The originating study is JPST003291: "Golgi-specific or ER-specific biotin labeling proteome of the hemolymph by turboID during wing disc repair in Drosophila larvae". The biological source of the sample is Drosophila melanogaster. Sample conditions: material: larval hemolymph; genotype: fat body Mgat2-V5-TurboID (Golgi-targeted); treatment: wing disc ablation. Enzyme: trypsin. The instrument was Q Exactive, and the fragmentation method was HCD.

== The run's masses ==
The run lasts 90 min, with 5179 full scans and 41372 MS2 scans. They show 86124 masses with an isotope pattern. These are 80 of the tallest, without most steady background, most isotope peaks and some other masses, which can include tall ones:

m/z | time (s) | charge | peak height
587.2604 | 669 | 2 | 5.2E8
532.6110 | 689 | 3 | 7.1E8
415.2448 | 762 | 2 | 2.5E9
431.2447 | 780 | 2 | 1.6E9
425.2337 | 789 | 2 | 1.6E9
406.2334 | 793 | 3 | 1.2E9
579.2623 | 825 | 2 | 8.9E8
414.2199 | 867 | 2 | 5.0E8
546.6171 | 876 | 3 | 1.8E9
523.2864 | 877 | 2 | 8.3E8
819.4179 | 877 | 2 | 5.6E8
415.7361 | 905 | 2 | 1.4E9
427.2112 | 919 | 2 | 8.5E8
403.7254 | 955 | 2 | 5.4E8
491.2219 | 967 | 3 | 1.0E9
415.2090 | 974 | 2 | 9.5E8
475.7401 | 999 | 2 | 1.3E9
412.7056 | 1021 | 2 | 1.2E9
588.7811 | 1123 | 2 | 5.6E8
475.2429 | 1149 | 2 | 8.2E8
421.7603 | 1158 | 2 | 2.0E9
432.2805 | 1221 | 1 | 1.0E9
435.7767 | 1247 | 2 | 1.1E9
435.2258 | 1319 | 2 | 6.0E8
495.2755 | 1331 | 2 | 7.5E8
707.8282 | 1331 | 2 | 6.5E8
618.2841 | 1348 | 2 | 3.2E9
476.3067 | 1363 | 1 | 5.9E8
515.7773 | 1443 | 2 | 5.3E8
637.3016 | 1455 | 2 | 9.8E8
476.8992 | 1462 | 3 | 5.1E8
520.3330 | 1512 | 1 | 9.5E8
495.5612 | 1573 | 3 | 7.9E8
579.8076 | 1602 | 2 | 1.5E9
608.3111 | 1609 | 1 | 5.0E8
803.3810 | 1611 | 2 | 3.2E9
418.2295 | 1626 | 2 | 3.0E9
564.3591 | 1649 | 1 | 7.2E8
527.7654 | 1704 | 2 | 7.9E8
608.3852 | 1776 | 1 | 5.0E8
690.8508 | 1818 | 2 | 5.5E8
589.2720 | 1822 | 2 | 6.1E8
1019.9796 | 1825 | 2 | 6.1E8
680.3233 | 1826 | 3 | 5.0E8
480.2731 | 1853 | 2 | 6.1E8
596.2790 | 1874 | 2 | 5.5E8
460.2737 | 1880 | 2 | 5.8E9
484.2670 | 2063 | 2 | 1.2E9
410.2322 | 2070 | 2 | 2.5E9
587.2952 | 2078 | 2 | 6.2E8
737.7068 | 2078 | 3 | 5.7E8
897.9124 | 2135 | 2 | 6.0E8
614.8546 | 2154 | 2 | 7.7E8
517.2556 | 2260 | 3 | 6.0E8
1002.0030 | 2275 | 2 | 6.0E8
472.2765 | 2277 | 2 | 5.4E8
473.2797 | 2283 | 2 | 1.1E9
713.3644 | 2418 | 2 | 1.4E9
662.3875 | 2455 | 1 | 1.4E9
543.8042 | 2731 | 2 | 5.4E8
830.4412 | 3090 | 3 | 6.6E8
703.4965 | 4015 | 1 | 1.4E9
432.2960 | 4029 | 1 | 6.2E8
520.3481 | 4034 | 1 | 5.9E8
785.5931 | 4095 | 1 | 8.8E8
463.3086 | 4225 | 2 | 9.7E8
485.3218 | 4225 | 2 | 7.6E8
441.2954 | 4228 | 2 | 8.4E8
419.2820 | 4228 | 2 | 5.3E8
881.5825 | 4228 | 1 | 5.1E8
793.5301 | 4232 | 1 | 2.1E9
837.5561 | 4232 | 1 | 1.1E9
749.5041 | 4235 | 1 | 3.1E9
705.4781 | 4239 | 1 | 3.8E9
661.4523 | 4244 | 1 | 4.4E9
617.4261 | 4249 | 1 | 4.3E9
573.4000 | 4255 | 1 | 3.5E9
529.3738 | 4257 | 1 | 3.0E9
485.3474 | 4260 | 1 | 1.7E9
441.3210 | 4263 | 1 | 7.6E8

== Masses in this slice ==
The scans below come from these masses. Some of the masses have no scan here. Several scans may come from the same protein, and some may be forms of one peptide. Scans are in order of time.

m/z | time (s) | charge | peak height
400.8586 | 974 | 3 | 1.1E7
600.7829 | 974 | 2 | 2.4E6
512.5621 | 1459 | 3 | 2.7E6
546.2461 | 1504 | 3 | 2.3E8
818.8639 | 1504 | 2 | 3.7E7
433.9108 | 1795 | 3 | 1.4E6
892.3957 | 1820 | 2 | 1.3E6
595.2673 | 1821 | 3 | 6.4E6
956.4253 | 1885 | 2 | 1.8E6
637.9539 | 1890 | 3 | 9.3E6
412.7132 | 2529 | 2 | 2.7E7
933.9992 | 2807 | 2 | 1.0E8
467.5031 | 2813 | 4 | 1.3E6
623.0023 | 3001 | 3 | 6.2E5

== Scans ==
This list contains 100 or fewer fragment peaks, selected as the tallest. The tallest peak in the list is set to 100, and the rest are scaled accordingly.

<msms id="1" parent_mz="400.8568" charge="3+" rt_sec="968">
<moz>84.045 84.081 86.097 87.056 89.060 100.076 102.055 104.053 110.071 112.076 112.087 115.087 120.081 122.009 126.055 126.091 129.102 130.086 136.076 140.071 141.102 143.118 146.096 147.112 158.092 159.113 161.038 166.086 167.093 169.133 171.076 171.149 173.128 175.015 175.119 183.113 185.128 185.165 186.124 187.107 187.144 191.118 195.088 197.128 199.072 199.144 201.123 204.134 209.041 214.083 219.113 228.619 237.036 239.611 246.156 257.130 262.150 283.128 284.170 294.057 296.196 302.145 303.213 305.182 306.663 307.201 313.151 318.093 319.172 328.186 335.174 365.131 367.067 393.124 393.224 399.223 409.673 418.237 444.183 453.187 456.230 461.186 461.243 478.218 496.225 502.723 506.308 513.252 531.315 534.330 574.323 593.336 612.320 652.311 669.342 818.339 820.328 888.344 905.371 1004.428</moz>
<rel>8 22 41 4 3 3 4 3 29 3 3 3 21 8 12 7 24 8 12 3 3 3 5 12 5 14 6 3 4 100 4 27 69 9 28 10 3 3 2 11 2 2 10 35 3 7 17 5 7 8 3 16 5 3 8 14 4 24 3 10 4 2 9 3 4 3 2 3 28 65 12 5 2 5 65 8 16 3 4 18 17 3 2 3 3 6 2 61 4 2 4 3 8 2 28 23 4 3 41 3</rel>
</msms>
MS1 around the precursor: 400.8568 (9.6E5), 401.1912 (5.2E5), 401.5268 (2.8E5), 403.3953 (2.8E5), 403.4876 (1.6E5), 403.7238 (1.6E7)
Candidate: PVVSC[+45.9877]GVGHGSR [highly likely]
Source protein: Larval serum protein 2 (Lsp2, Q24388)
Peak annotations:
mz,ion
110.071,imm(H)
112.087,imm(R-NH3)
158.092,y1-NH3
159.113,int(VS-CO)
167.093,int(GH-CO)
169.133,a2
171.149,int(VV-CO)
175.119,y1
187.107,int(VS)
195.088,int(GH)
197.128,b2
199.144,int(VV)
209.041,int(SC[+45.9877]-CO)
228.619,y4++
237.036,int(SC[+45.9877])
257.130,y5++
262.150,y2
294.057,int(SC[+45.9877]G)
296.196,b3
302.145,y3-NH3
306.663,y6++
319.172,y3
335.174,y7++
393.124,int(VSC[+45.9877]G)
409.673,y8++
444.183,y9-H2O++
453.187,y9++
456.230,y4
496.225,y5-NH3
502.723,y10++
513.252,y5
612.320,y6
652.311,y7-NH3
669.342,y7
818.339,y8
888.344,y9-NH3
905.371,y9

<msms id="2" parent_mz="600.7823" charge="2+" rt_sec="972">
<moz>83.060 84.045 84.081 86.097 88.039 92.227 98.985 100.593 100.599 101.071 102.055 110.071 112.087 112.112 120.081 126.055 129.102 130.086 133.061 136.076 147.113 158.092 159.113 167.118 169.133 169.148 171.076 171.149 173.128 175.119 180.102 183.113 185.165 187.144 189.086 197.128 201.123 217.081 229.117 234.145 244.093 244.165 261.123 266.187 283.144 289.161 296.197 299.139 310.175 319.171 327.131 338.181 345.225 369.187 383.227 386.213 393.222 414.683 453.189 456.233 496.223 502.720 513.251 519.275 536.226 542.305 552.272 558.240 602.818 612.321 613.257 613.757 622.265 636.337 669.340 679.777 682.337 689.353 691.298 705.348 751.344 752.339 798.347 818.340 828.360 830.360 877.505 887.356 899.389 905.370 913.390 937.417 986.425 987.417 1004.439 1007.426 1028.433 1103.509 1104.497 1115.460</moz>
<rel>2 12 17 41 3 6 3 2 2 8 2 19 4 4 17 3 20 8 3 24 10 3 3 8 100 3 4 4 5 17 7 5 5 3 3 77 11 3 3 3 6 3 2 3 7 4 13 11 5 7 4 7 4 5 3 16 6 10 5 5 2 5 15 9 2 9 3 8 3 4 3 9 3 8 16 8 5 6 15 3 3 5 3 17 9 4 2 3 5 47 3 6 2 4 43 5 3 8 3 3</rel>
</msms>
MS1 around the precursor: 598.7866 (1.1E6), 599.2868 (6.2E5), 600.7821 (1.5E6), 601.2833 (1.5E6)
The same neutral mass as scan 1, at another charge and at about the same time. Recurring here: that scan's y4, y5, y6, y7, y8, y9, y9++ and y10++.
Candidate: PVVSC[+45.9877]GVGHGSR [highly likely]
Source protein: Larval serum protein 2 (Lsp2, Q24388)
Peak annotations:
mz,ion
110.071,imm(H)
112.087,imm(R-NH3)
158.092,y1-NH3
169.133,a2
175.119,y1
197.128,b2
296.197,b3
319.171,y3
383.227,b4
453.189,y9++
456.233,y4
496.223,y5-NH3
502.720,y10++
513.251,y5
612.321,y6
669.340,y7
818.340,y8
887.356,y9-H2O
905.370,y9
986.425,y10-H2O
987.417,y10-NH3
1004.439,y10
1103.509,y11

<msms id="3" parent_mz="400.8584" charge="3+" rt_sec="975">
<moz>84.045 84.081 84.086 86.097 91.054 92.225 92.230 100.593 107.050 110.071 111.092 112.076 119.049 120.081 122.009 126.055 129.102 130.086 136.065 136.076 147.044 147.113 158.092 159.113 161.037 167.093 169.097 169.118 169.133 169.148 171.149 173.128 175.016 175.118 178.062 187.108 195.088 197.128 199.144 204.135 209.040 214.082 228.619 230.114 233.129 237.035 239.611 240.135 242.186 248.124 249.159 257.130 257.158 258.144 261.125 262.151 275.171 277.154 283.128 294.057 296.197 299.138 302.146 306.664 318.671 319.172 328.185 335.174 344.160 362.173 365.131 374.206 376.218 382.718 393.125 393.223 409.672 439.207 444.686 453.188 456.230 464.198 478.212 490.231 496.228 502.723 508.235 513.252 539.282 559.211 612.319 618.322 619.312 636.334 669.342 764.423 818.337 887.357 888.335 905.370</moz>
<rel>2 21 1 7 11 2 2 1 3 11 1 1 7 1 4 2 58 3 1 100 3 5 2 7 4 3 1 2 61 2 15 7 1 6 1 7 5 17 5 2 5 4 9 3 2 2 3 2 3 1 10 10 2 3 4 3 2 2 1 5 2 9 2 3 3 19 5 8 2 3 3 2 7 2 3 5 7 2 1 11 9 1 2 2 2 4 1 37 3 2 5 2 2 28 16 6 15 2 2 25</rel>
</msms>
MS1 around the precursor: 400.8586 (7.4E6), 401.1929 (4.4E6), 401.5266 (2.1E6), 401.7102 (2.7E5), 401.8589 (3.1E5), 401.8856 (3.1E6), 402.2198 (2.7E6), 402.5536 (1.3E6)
The same neutral mass as scan 2, in a different charge state and at about the same time. Recurring here: scan 2's y4, y5, y6, y7, y8, y9, y9++ and y10++.
Candidate: PVVSC[+45.9877]GVGHGSR [highly likely]
Source protein: Larval serum protein 2 (Lsp2, Q24388)
Peak annotations:
mz,ion
110.071,imm(H)
158.092,y1-NH3
169.133,a2
175.118,y1
197.128,b2
228.619,y4++
248.124,y5-H2O++
257.130,y5++
262.151,y2
294.057,int(SC[+45.9877]G)
296.197,b3
302.146,y3-NH3
306.664,y6++
319.172,y3
335.174,y7++
393.125,int(VSC[+45.9877]G)
409.672,y8++
439.207,y4-NH3
453.188,y9++
456.230,y4
496.228,y5-NH3
502.723,y10++
513.252,y5
612.319,y6
669.342,y7
818.337,y8
887.357,y9-H2O
888.335,y9-NH3
905.370,y9

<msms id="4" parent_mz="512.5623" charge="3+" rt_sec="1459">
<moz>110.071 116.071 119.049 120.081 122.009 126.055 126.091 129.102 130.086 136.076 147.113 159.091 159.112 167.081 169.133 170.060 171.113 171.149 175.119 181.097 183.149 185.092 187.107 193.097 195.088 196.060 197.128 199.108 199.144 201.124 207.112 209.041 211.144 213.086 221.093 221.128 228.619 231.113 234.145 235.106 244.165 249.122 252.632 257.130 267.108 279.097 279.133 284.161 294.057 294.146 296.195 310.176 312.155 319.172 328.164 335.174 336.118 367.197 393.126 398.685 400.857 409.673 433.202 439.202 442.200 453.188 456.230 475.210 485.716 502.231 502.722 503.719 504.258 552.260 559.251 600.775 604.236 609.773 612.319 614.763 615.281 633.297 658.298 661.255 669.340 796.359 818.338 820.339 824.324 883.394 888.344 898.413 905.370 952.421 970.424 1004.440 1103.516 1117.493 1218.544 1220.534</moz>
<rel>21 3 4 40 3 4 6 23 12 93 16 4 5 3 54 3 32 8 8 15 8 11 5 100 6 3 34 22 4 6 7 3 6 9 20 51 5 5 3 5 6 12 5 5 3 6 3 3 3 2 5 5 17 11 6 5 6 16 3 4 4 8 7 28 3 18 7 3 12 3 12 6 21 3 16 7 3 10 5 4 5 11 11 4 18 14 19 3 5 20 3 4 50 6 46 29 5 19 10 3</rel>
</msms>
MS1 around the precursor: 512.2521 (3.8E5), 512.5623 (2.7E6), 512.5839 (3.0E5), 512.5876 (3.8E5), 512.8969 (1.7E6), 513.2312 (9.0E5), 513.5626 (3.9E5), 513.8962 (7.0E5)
Compared with scan 3, this peptide measures about 335.11 Da heavier. The peaks in common include that scan's y6, y7, y7++, y8, y8++, y9, y9++ and y10++.
Candidate: GYDPVVSC[+45.9877]GVGHGSR [highly likely]
Source protein: Larval serum protein 2 (Lsp2, Q24388)
Peak annotations:
mz,ion
110.071,imm(H)
136.076,imm(Y)
175.119,y1
193.097,a2
221.093,b2
228.619,y4++
257.130,y5++
294.057,int(SC[+45.9877]G)
296.195,int(PVV)
312.155,int(DPV)
319.172,y3
335.174,y7++
336.118,b3
393.126,int(VSC[+45.9877]G)
400.857,y12+++
409.673,y8++
439.202,y4-NH3
453.188,y9++
456.230,y4
502.722,y10++
552.260,y11++
612.319,y6
658.298,y13++
669.340,y7
818.338,y8
888.344,y9-NH3
905.370,y9
1004.440,y10
1103.516,y11

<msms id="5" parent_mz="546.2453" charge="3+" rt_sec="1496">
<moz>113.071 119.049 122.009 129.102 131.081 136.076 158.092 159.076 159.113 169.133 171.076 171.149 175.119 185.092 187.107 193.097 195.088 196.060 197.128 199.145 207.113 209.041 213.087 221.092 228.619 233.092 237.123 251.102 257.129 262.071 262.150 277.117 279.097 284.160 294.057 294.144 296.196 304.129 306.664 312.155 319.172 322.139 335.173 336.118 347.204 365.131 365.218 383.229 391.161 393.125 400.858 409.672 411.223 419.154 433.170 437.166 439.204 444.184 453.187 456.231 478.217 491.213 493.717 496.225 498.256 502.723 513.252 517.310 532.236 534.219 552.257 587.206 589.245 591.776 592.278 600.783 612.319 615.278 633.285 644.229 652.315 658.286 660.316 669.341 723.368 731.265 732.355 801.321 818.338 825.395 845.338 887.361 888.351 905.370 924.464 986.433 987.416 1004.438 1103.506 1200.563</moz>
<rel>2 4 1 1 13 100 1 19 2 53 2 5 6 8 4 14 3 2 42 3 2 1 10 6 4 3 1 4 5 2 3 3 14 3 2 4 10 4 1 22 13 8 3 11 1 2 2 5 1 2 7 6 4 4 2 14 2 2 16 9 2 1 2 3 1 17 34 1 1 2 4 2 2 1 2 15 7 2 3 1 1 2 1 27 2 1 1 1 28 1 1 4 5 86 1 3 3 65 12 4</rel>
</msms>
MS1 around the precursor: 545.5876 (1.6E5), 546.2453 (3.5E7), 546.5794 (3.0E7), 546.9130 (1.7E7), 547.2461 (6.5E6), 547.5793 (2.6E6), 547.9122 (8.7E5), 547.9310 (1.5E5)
Relative to scan 4, the neutral mass is about 101.05 Da heavier. Shared peaks include that scan's y8, y8++, y9, y9++, y10, y10++, y11 and y11++. Moved by the same mass: scan 4's b2 to 322.139 (b3 here), b3 to 437.166 (b4 here).
Candidate: TGYDPVVSC[+45.9877]GVGHGSR [highly likely]
Source protein: Larval serum protein 2 (Lsp2, Q24388)
Peak annotations:
mz,ion
131.081,a2
136.076,imm(Y)
158.092,y1-NH3
159.076,b2
159.113,int(VS-CO)
169.133,int(PV-CO)
171.149,int(VV-CO)
175.119,y1
185.092,int(DP-CO)
187.107,int(VS)
193.097,int(GY-CO)
195.088,int(GH)
197.128,int(PV)
199.145,int(VV)
213.087,int(DP)
221.092,int(GY)
228.619,y4++
251.102,int(YD-CO)
257.129,y5++
262.150,y2
279.097,int(YD)
294.057,int(SC[+45.9877]G)
294.144,a3
296.196,int(PVV)
304.129,b3-H2O
306.664,y6++
312.155,int(DPV)
319.172,y3
322.139,b3
335.173,y7++
336.118,int(GYD)
383.229,int(PVVS)
393.125,int(VSC[+45.9877]G)
409.672,y8++
411.223,int(DPVV)
419.154,b4-H2O
433.170,int(GYDP)
437.166,b4
439.204,y4-NH3
444.184,y9-H2O++
453.187,y9++
456.231,y4
493.717,y10-H2O++
496.225,y5-NH3
502.723,y10++
513.252,y5
534.219,b5
552.257,y11++
589.245,int(PVVSC[+45.9877]G)
591.776,y12-H2O++
592.278,y12-H2O++ iso1
600.783,y12++
612.319,y6
615.278,b6-H2O
633.285,b6
652.315,y7-NH3
669.341,y7
732.355,b7
818.338,y8
887.361,y9-H2O
888.351,y9-NH3
905.370,y9
986.433,y10-H2O
987.416,y10-NH3
1004.438,y10
1103.506,y11
1200.563,y12

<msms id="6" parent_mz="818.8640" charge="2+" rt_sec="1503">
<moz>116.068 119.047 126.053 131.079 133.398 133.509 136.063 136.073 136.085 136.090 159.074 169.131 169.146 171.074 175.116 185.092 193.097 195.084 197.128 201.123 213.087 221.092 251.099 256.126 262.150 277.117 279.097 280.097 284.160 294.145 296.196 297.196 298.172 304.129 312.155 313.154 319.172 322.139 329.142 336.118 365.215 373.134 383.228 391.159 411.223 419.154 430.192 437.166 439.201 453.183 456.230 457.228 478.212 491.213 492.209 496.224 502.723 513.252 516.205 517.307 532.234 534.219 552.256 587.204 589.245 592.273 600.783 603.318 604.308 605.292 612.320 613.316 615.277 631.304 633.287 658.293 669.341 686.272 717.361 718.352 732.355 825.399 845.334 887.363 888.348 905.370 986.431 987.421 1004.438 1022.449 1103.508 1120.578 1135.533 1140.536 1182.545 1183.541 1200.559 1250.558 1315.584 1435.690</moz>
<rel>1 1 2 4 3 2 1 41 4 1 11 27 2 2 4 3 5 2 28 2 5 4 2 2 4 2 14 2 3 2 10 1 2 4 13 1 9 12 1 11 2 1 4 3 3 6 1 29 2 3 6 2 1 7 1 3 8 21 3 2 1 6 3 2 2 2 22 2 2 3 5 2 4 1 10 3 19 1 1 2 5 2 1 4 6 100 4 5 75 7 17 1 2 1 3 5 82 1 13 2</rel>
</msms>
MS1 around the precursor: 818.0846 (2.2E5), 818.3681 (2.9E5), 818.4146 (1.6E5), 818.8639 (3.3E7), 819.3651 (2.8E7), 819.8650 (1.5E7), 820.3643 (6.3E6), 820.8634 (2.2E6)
The same neutral mass as scan 5, in a different charge state and at about the same time. Shared peaks include scan 5's y7, y9, y10, y10++, y11, y11++, y12 and y12++.
Candidate: TGYDPVVSC[+45.9877]GVGHGSR [highly likely]
Source protein: Larval serum protein 2 (Lsp2, Q24388)
Peak annotations:
mz,ion
131.079,a2
136.073,imm(Y)
159.074,b2
175.116,y1
185.092,int(DP-CO)
193.097,int(GY-CO)
197.128,int(PV)
213.087,int(DP)
221.092,int(GY)
262.150,y2
279.097,int(YD)
294.145,a3
296.196,int(PVV)
304.129,b3-H2O
312.155,int(DPV)
319.172,y3
322.139,b3
336.118,int(GYD)
383.228,int(PVVS)
411.223,int(DPVV)
419.154,b4-H2O
437.166,b4
439.201,y4-NH3
456.230,y4
496.224,y5-NH3
502.723,y10++
513.252,y5
516.205,b5-H2O
534.219,b5
552.256,y11++
589.245,int(PVVSC[+45.9877]G)
592.273,y12-NH3++
600.783,y12++
605.292,a6
612.320,y6
615.277,b6-H2O
633.287,b6
658.293,y13++
669.341,y7
732.355,b7
887.363,y9-H2O
888.348,y9-NH3
905.370,y9
986.431,y10-H2O
987.421,y10-NH3
1004.438,y10
1103.508,y11
1182.545,y12-H2O
1183.541,y12-NH3
1200.559,y12
1315.584,y13

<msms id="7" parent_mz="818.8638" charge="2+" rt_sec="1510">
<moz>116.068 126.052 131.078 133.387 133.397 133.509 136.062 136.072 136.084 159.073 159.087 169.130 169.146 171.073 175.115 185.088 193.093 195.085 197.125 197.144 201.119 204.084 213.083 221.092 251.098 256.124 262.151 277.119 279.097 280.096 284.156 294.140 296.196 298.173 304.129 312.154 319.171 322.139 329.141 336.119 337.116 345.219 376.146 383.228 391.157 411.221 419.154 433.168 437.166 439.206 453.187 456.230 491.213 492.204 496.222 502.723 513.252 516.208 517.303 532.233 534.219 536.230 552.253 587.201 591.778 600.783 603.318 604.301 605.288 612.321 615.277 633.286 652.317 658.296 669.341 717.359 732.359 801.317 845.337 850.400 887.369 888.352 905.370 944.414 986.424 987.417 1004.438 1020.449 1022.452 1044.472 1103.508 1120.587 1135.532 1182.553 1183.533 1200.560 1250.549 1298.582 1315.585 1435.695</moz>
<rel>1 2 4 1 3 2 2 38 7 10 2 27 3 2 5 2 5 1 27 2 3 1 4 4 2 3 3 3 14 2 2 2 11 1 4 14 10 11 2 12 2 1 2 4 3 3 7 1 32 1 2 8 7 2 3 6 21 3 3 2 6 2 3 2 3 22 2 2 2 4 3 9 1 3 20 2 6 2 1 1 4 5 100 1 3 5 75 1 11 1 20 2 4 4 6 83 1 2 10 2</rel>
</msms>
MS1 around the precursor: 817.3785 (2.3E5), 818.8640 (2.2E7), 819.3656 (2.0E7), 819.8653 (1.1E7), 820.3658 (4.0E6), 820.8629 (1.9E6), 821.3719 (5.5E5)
Same precursor as scan 6 and at about the same time. Shared peaks include that scan's y10, y10++, y11, y11++, y12, y12++, y13 and y13++.
Candidate: TGYDPVVSC[+45.9877]GVGHGSR [highly likely]
Source protein: Larval serum protein 2 (Lsp2, Q24388)
Peak annotations:
mz,ion
195.085,int(GH)
221.092,int(GY)
262.151,y2
279.097,int(YD)
296.196,int(PVV)
304.129,b3-H2O
312.154,int(DPV)
319.171,y3
322.139,b3
336.119,int(GYD)
376.146,int(YDP)
383.228,int(PVVS)
411.221,int(DPVV)
419.154,b4-H2O
433.168,int(GYDP)
437.166,b4
439.206,y4-NH3
453.187,y9++
456.230,y4
496.222,y5-NH3
502.723,y10++
513.252,y5
516.208,b5-H2O
534.219,b5
552.253,y11++
591.778,y12-H2O++
600.783,y12++
605.288,a6
612.321,y6
615.277,b6-H2O
633.286,b6
652.317,y7-NH3
658.296,y13++
669.341,y7
732.359,b7
801.317,y8-NH3
905.370,y9
986.424,y10-H2O
987.417,y10-NH3
1004.438,y10
1103.508,y11
1182.553,y12-H2O
1183.533,y12-NH3
1200.560,y12
1315.585,y13

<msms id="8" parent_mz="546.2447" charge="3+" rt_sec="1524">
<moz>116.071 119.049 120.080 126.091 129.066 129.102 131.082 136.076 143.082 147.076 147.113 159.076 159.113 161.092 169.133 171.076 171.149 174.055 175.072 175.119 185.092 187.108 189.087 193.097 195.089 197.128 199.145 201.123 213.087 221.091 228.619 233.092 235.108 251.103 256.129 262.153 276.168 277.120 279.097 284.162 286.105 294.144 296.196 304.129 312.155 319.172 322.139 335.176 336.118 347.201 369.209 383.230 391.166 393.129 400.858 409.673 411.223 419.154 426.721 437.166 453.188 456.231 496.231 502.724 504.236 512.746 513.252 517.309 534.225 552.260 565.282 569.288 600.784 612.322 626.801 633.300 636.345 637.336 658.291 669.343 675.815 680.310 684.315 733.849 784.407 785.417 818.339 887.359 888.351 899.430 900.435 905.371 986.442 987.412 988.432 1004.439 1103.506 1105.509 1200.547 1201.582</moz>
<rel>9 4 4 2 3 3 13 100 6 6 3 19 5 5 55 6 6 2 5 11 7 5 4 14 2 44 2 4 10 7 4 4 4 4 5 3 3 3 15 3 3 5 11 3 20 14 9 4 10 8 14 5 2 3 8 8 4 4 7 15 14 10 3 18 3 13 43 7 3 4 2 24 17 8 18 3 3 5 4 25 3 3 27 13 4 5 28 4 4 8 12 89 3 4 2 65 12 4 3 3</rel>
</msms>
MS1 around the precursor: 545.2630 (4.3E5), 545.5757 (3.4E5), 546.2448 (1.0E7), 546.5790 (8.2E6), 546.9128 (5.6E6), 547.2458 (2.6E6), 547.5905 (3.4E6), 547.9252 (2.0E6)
Same neutral mass as scan 7, in a different charge state and at about the same time. The peaks in common include that scan's y9, y9++, y10, y10++, y11, y11++, y12++ and y13++.
Candidate: TGYDPVVSC[+45.9877]GVGHGSR [highly likely]
Source protein: Larval serum protein 2 (Lsp2, Q24388)
Peak annotations:
mz,ion
131.082,a2
136.076,imm(Y)
159.076,b2
159.113,int(VS-CO)
169.133,int(PV-CO)
171.149,int(VV-CO)
175.119,y1
185.092,int(DP-CO)
187.108,int(VS)
193.097,int(GY-CO)
195.089,int(GH)
197.128,int(PV)
199.145,int(VV)
213.087,int(DP)
221.091,int(GY)
228.619,y4++
251.103,int(YD-CO)
262.153,y2
279.097,int(YD)
294.144,a3
296.196,int(PVV)
304.129,b3-H2O
312.155,int(DPV)
319.172,y3
322.139,b3
335.176,y7++
336.118,int(GYD)
383.230,int(PVVS)
393.129,int(VSC[+45.9877]G)
409.673,y8++
411.223,int(DPVV)
419.154,b4-H2O
437.166,b4
453.188,y9++
456.231,y4
496.231,y5-NH3
502.724,y10++
513.252,y5
552.260,y11++
600.784,y12++
612.322,y6
658.291,y13++
669.343,y7
818.339,y8
887.359,y9-H2O
888.351,y9-NH3
905.371,y9
987.412,y10-NH3
1004.439,y10
1103.506,y11

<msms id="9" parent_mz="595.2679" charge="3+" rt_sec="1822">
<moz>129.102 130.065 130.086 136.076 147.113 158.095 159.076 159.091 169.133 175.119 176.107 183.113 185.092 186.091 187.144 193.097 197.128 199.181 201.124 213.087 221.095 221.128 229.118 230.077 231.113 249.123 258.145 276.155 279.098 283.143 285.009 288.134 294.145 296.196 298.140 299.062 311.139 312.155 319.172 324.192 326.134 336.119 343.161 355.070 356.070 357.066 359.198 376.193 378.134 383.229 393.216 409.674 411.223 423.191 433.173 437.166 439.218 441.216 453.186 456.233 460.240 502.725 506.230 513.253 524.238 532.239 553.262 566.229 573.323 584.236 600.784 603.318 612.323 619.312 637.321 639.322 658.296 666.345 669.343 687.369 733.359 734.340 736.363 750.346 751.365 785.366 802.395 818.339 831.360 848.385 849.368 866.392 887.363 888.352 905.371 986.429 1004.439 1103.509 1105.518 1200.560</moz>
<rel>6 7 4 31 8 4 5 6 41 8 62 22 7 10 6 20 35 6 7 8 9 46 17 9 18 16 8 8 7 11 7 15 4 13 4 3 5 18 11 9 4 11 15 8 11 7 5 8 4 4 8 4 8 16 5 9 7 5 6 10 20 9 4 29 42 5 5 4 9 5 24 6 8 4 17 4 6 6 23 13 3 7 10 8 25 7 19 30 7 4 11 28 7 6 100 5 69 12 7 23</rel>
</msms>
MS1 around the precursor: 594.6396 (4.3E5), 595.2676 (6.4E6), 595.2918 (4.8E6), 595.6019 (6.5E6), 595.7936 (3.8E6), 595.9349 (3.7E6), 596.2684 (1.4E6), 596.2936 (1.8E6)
Against scan 5, this peptide measures about 147.07 Da heavier. The peaks in common include scan 5's y8++, y9, y9++, y10, y10++, y11, y12 and y12++. Moved by the same mass: scan 5's b4 to 584.236 (b5 here).
Candidate: FTGYDPVVSC[+45.9877]GVGHGSR [highly likely]
Source protein: Larval serum protein 2 (Lsp2, Q24388)
Peak annotations:
mz,ion
136.076,imm(Y)
175.119,y1
221.128,a2
231.113,b2-H2O
249.123,b2
288.134,b3-H2O
296.196,int(PVV)
312.155,int(DPV)
319.172,y3
336.119,int(GYD)
383.229,int(PVVS)
409.674,y8++
411.223,int(DPVV)
433.173,int(GYDP)
437.166,int(TGYD)
453.186,y9++
456.233,y4
502.725,y10++
513.253,y5
566.229,b5-H2O
584.236,b5
600.784,y12++
612.323,y6
658.296,y13++
669.343,y7
818.339,y8
887.363,y9-H2O
888.352,y9-NH3
905.371,y9
986.429,y10-H2O
1004.439,y10
1103.509,y11
1200.560,y12

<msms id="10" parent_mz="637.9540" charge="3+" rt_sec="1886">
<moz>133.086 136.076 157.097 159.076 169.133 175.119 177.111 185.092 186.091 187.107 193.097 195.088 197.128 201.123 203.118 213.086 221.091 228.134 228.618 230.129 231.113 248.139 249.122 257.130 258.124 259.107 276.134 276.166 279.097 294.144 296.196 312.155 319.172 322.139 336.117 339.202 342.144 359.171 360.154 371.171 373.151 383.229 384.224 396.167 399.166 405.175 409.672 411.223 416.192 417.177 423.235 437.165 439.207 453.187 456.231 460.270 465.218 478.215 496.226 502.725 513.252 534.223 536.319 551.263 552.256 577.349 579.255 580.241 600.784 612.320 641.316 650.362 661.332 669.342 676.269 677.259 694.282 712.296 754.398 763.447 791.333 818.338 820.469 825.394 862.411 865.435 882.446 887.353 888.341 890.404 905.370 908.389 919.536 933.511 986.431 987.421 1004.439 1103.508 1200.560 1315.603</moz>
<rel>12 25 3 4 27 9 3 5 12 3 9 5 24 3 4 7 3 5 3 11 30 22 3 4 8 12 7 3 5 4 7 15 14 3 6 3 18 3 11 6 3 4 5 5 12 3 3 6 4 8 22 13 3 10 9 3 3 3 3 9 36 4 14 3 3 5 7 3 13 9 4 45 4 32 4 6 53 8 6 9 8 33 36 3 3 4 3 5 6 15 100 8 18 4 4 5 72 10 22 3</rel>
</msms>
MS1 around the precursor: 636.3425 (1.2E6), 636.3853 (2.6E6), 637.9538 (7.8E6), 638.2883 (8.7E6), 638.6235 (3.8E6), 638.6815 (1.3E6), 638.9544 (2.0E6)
Relative to scan 9, the neutral mass is about 128.06 Da heavier. Shared peaks include scan 9's y8++, y9, y9++, y10, y10++, y11, y12 and y12++. Shifted by that mass: that scan's b5 to 712.296 (b6 here).
Candidate: QFTGYDPVVSC[+45.9877]GVGHGSR [highly likely]
Source protein: Larval serum protein 2 (Lsp2, Q24388)
Peak annotations:
mz,ion
136.076,imm(Y)
157.097,int(GV)
159.076,int(TG)
169.133,int(PV-CO)
175.119,y1
185.092,int(DP-CO)
187.107,int(VS)
193.097,int(GY-CO)
195.088,int(GH)
197.128,int(PV)
213.086,int(DP)
221.091,int(GY)
228.618,y4++
231.113,int(FT-H2O)
248.139,a2
249.122,int(FT)
257.130,y5++
258.124,b2-H2O
259.107,b2-NH3
276.134,b2
279.097,int(YD)
296.196,int(PVV)
312.155,int(DPV)
319.172,y3
322.139,int(TGY)
336.117,int(GYD)
359.171,b3-H2O
360.154,b3-NH3
383.229,int(PVVS)
409.672,y8++
411.223,int(DPVV)
416.192,b4-H2O
417.177,b4-NH3
437.165,int(TGYD)
439.207,y4-NH3
453.187,y9++
456.231,y4
496.226,y5-NH3
502.725,y10++
513.252,y5
552.256,y11++
579.255,b5-H2O
580.241,b5-NH3
600.784,y12++
612.320,y6
669.342,y7
694.282,b6-H2O
712.296,b6
791.333,b7-H2O
818.338,y8
887.353,y9-H2O
888.341,y9-NH3
890.404,b8-H2O
905.370,y9
986.431,y10-H2O
987.421,y10-NH3
1004.439,y10
1103.508,y11
1200.560,y12

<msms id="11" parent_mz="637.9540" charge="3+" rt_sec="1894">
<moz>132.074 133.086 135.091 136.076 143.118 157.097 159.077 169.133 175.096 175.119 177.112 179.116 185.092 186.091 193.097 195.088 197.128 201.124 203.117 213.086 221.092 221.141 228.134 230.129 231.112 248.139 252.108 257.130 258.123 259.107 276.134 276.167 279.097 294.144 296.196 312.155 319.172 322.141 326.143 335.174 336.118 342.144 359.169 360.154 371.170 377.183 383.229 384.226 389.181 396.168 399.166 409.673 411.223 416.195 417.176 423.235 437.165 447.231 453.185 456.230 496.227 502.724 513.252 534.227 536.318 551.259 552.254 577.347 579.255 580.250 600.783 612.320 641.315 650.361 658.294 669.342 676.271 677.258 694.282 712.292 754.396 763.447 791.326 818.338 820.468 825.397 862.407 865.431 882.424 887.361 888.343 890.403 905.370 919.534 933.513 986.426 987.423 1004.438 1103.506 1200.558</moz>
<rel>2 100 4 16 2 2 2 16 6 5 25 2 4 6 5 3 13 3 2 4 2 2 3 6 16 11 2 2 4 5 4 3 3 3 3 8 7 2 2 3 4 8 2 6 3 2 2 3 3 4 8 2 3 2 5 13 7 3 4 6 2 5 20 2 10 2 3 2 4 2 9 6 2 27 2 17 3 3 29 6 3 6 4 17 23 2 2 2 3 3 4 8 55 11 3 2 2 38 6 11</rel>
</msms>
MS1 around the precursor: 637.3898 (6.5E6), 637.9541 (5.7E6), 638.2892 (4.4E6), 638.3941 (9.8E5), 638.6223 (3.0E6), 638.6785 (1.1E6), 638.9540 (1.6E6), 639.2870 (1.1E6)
Same precursor as scan 10 and at about the same time. The peaks in common include that scan's y9, y9++, y10, y10++, y11, y11++, y12 and y12++.
Candidate: QFTGYDPVVSC[+45.9877]GVGHGSR [highly likely]
Source protein: Larval serum protein 2 (Lsp2, Q24388)
Peak annotations:
mz,ion
136.076,imm(Y)
157.097,int(GV)
159.077,int(TG)
169.133,int(PV-CO)
175.119,y1
185.092,int(DP-CO)
193.097,int(GY-CO)
195.088,int(GH)
197.128,int(PV)
213.086,int(DP)
221.092,int(GY)
248.139,a2
252.108,int(GHG)
257.130,y5++
258.123,b2-H2O
259.107,b2-NH3
276.134,b2
279.097,int(YD)
296.196,int(PVV)
312.155,int(DPV)
319.172,y3
322.141,int(TGY)
335.174,y7++
336.118,int(GYD)
359.169,b3-H2O
360.154,b3-NH3
377.183,b3
383.229,int(PVVS)
409.673,y8++
411.223,int(DPVV)
416.195,b4-H2O
417.176,b4-NH3
437.165,int(TGYD)
453.185,y9++
456.230,y4
496.227,y5-NH3
502.724,y10++
513.252,y5
552.254,y11++
579.255,b5-H2O
600.783,y12++
612.320,y6
658.294,y13++
669.342,y7
694.282,b6-H2O
712.292,b6
818.338,y8
887.361,y9-H2O
888.343,y9-NH3
890.403,b8-H2O
905.370,y9
986.426,y10-H2O
987.423,y10-H2O iso1
1004.438,y10
1103.506,y11
1200.558,y12

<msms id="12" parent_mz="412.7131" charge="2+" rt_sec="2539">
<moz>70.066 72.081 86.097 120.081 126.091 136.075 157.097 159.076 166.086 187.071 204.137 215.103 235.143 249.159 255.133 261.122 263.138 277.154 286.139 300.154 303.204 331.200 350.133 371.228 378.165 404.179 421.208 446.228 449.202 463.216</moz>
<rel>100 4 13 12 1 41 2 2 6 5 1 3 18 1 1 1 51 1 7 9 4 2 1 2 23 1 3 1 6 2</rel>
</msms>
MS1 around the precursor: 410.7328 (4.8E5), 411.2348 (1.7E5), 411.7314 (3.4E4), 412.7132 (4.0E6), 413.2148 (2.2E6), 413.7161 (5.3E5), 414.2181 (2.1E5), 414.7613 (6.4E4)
Candidate: YVDALPF [more likely than not]
Source protein: Larval serum protein 2 (Lsp2, Q24388), if the peptide is right
Peak annotations:
mz,ion
70.066,imm(P)
72.081,imm(V)
86.097,imm(L/I)
120.081,imm(F)
136.075,imm(Y)
159.076,int(DA-CO)
166.086,y1
187.071,int(DA)
215.103,int(VD)
235.143,a2
263.138,b2
286.139,int(VDA)
300.154,int(DAL)
378.165,b3
421.208,a4
449.202,b4

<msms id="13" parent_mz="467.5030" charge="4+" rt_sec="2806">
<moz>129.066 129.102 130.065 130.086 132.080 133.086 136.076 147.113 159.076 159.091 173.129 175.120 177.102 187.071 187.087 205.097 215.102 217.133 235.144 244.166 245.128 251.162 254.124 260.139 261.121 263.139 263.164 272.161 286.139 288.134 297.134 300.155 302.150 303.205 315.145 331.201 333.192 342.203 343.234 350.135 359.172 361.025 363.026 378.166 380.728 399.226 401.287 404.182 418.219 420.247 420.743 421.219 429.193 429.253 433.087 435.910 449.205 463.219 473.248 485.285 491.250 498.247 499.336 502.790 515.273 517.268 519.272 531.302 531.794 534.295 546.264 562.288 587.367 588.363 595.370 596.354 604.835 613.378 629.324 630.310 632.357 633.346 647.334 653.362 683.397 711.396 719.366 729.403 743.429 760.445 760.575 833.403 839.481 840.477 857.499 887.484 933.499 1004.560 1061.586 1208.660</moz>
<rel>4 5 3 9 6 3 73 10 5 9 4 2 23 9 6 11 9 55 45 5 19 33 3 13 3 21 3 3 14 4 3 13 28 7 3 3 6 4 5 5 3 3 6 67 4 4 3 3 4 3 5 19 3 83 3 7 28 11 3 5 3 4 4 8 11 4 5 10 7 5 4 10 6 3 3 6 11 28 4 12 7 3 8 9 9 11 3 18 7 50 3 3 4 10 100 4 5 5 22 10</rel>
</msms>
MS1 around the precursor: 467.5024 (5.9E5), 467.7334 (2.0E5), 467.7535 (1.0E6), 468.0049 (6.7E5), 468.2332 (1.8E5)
Candidate: YVDALPFGFPFNRPVK [almost certain]
Source protein: Larval serum protein 2 (Lsp2, Q24388)
Peak annotations:
mz,ion
129.102,y1-H2O
130.086,y1-NH3
136.076,imm(Y)
147.113,y1
159.076,int(DA-CO)
177.102,int(FG-CO)
187.071,int(DA)
205.097,int(FG)
215.102,int(VD)
235.144,a2
245.128,b2-H2O
263.139,b2
286.139,int(VDA)
300.155,int(DAL)
302.150,int(PFG)
343.234,y3
359.172,int(PFN)
378.166,b3
380.728,y6++
399.226,int(VDAL)
418.219,int(FNR)
420.743,y7-NH3++
429.253,y7++
435.910,y11+++
449.205,b4
499.336,y4
502.790,y8++
515.273,int(PFNR)
531.302,y9++
534.295,a5
562.288,b5
596.354,y5-NH3
604.835,y10++
613.378,y5
653.362,y11++
711.396,int(PFNRPV)
743.429,y6-NH3
760.445,y6
840.477,y7-NH3
857.499,y7
1004.560,y8
1061.586,y9
1208.660,y10

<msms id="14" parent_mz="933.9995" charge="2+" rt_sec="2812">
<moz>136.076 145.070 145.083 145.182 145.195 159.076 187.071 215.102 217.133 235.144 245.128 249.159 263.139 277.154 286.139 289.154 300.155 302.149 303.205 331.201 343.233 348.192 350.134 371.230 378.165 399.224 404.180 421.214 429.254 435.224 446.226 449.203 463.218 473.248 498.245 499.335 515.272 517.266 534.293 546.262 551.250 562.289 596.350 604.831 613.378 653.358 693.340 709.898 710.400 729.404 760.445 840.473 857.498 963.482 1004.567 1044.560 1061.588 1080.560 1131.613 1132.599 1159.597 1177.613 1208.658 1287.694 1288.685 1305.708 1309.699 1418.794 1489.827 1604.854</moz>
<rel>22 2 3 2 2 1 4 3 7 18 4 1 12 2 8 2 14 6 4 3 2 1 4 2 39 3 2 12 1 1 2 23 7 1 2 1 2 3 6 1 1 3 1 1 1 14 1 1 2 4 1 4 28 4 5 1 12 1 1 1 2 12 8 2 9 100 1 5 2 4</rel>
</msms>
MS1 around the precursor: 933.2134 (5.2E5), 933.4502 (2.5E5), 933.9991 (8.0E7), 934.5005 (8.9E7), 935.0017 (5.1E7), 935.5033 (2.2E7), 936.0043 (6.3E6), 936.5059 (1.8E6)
The same neutral mass as scan 13, in a different charge state and at about the same time. The peaks in common include that scan's y5, y6, y7, y8, y9, y10, y10++ and y11++.
Candidate: YVDALPFGFPFNRPVK [almost certain]
Source protein: Larval serum protein 2 (Lsp2, Q24388)
Peak annotations:
mz,ion
136.076,imm(Y)
159.076,int(DA-CO)
187.071,int(DA)
215.102,int(VD)
235.144,a2
245.128,b2-H2O
263.139,b2
286.139,int(VDA)
300.155,int(DAL)
302.149,int(PFG)
343.233,y3
378.165,b3
399.224,int(VDAL)
449.203,b4
499.335,y4
515.272,int(PFNR)
534.293,a5
562.289,b5
596.350,y5-NH3
604.831,y10++
613.378,y5
653.358,y11++
693.340,int(PFGFPF)
709.898,y12++
710.400,y12++ iso1
760.445,y6
840.473,y7-NH3
857.498,y7
1004.567,y8
1044.560,y9-NH3
1061.588,y9
1208.658,y10
1288.685,y11-NH3
1305.708,y11
1418.794,y12
1489.827,y13
1604.854,y14

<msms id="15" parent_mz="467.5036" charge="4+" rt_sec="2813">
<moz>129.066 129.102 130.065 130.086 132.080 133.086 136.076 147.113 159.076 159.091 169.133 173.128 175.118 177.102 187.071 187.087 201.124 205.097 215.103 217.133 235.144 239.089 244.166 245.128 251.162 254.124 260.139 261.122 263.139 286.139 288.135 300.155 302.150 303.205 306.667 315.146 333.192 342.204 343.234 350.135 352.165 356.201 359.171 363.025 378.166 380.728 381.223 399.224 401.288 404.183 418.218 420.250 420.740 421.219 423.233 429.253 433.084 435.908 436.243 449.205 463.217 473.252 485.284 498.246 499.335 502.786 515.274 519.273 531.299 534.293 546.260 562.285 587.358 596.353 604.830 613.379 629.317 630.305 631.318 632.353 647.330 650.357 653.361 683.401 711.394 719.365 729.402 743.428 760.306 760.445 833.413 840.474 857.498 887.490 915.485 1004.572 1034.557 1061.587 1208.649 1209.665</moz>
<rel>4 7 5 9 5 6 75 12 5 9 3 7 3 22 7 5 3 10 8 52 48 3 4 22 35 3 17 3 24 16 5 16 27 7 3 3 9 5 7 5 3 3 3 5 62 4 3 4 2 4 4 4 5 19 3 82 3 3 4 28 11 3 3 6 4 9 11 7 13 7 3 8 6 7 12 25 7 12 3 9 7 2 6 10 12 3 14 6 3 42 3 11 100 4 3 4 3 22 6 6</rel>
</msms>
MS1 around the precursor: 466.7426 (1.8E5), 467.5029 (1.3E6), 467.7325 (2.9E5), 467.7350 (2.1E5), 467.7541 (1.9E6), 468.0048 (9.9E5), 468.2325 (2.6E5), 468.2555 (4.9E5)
The same neutral mass as scan 14, at another charge and at about the same time. The peaks in common include that scan's y5, y6, y7, y8, y9, y10, y10++ and y11++.
Candidate: YVDALPFGFPFNRPVK [almost certain]
Source protein: Larval serum protein 2 (Lsp2, Q24388)
Peak annotations:
mz,ion
129.102,y1-H2O
130.086,y1-NH3
136.076,imm(Y)
147.113,y1
159.076,int(DA-CO)
177.102,int(FG-CO)
187.071,int(DA)
205.097,int(FG)
215.103,int(VD)
235.144,a2
245.128,b2-H2O
263.139,b2
286.139,int(VDA)
300.155,int(DAL)
302.150,int(PFG)
343.234,y3
352.165,int(FGF)
359.171,int(PFN)
378.166,b3
380.728,y6++
399.224,int(VDAL)
418.218,int(FNR)
420.740,y7-NH3++
429.253,y7++
435.908,y11+++
436.243,y11+++ iso1
449.205,b4
499.335,y4
502.786,y8++
515.274,int(PFNR)
531.299,y9++
534.293,a5
562.285,b5
596.353,y5-NH3
604.830,y10++
613.379,y5
653.361,y11++
711.394,int(PFNRPV)
760.445,y6
840.474,y7-NH3
857.498,y7
1004.572,y8
1061.587,y9
1208.649,y10

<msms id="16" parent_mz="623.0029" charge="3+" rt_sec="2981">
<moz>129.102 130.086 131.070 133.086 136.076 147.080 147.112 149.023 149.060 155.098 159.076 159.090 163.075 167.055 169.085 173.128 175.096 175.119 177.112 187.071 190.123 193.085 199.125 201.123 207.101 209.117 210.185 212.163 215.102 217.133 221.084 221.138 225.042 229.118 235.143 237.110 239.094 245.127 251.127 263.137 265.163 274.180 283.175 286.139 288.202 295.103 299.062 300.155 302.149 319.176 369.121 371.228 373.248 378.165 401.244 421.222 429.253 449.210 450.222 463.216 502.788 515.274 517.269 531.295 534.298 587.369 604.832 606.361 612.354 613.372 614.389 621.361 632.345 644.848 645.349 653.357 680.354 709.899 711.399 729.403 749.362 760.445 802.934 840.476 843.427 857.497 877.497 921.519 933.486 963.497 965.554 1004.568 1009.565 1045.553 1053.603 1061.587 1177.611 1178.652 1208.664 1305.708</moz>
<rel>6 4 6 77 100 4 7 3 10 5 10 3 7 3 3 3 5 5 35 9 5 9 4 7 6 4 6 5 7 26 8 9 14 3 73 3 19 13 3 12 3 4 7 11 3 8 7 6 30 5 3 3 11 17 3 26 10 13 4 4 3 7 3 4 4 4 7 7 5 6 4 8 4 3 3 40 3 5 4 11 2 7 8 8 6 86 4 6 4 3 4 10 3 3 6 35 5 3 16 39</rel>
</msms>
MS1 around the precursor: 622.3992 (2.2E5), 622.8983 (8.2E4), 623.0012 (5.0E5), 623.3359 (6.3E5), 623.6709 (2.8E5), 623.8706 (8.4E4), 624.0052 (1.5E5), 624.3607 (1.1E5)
Same neutral mass as scan 15, in a different charge state, but 3 min later. Shared peaks include scan 15's y7++, y8, y8++, y9, y9++, y10, y10++ and y11++.
Candidate: YVDALPFGFPFNRPVK [almost certain]
Source protein: Larval serum protein 2 (Lsp2, Q24388)
Peak annotations:
mz,ion
129.102,y1-H2O
130.086,y1-NH3
136.076,imm(Y)
147.112,y1
159.076,int(DA-CO)
187.071,int(DA)
215.102,int(VD)
235.143,a2
245.127,b2-H2O
263.137,b2
286.139,int(VDA)
300.155,int(DAL)
302.149,int(PFG)
378.165,b3
429.253,y7++
502.788,y8++
515.274,int(PFNR)
531.295,y9++
604.832,y10++
613.372,y5
644.848,y11-NH3++
645.349,y11-NH3++ iso1
653.357,y11++
709.899,y12++
760.445,y6
802.934,y14++
840.476,y7-NH3
857.497,y7
1004.568,y8
1061.587,y9
1208.664,y10
1305.708,y11

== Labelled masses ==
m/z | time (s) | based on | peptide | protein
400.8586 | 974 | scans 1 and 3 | PVVSC[+45.9877]GVGHGSR | Lsp2
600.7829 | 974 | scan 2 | PVVSC[+45.9877]GVGHGSR | Lsp2
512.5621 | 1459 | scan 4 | GYDPVVSC[+45.9877]GVGHGSR | Lsp2
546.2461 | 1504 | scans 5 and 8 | TGYDPVVSC[+45.9877]GVGHGSR | Lsp2
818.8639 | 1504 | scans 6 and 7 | TGYDPVVSC[+45.9877]GVGHGSR | Lsp2
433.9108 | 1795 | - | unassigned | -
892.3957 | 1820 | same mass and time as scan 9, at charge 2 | FTGYDPVVSC[+45.9877]GVGHGSR | Lsp2
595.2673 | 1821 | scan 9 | FTGYDPVVSC[+45.9877]GVGHGSR | Lsp2
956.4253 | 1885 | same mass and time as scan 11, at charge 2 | QFTGYDPVVSC[+45.9877]GVGHGSR | Lsp2
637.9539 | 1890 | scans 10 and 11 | QFTGYDPVVSC[+45.9877]GVGHGSR | Lsp2
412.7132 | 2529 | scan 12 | YVDALPF (uncertain) | Lsp2, if the peptide is right
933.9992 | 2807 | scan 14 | YVDALPFGFPFNRPVK | Lsp2
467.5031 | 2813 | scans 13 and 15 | YVDALPFGFPFNRPVK | Lsp2
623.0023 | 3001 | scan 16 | YVDALPFGFPFNRPVK | Lsp2

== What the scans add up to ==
- Scans 1, 2, 3, 4, 5, 6, 7, 8, 9, 10, 11, 13, 14, 15 and 16: 6 peptides of Larval serum protein 2 (Lsp2, Q24388). These scans cover residues 641-674 of its 701 residues. Scan 12 may belong here too.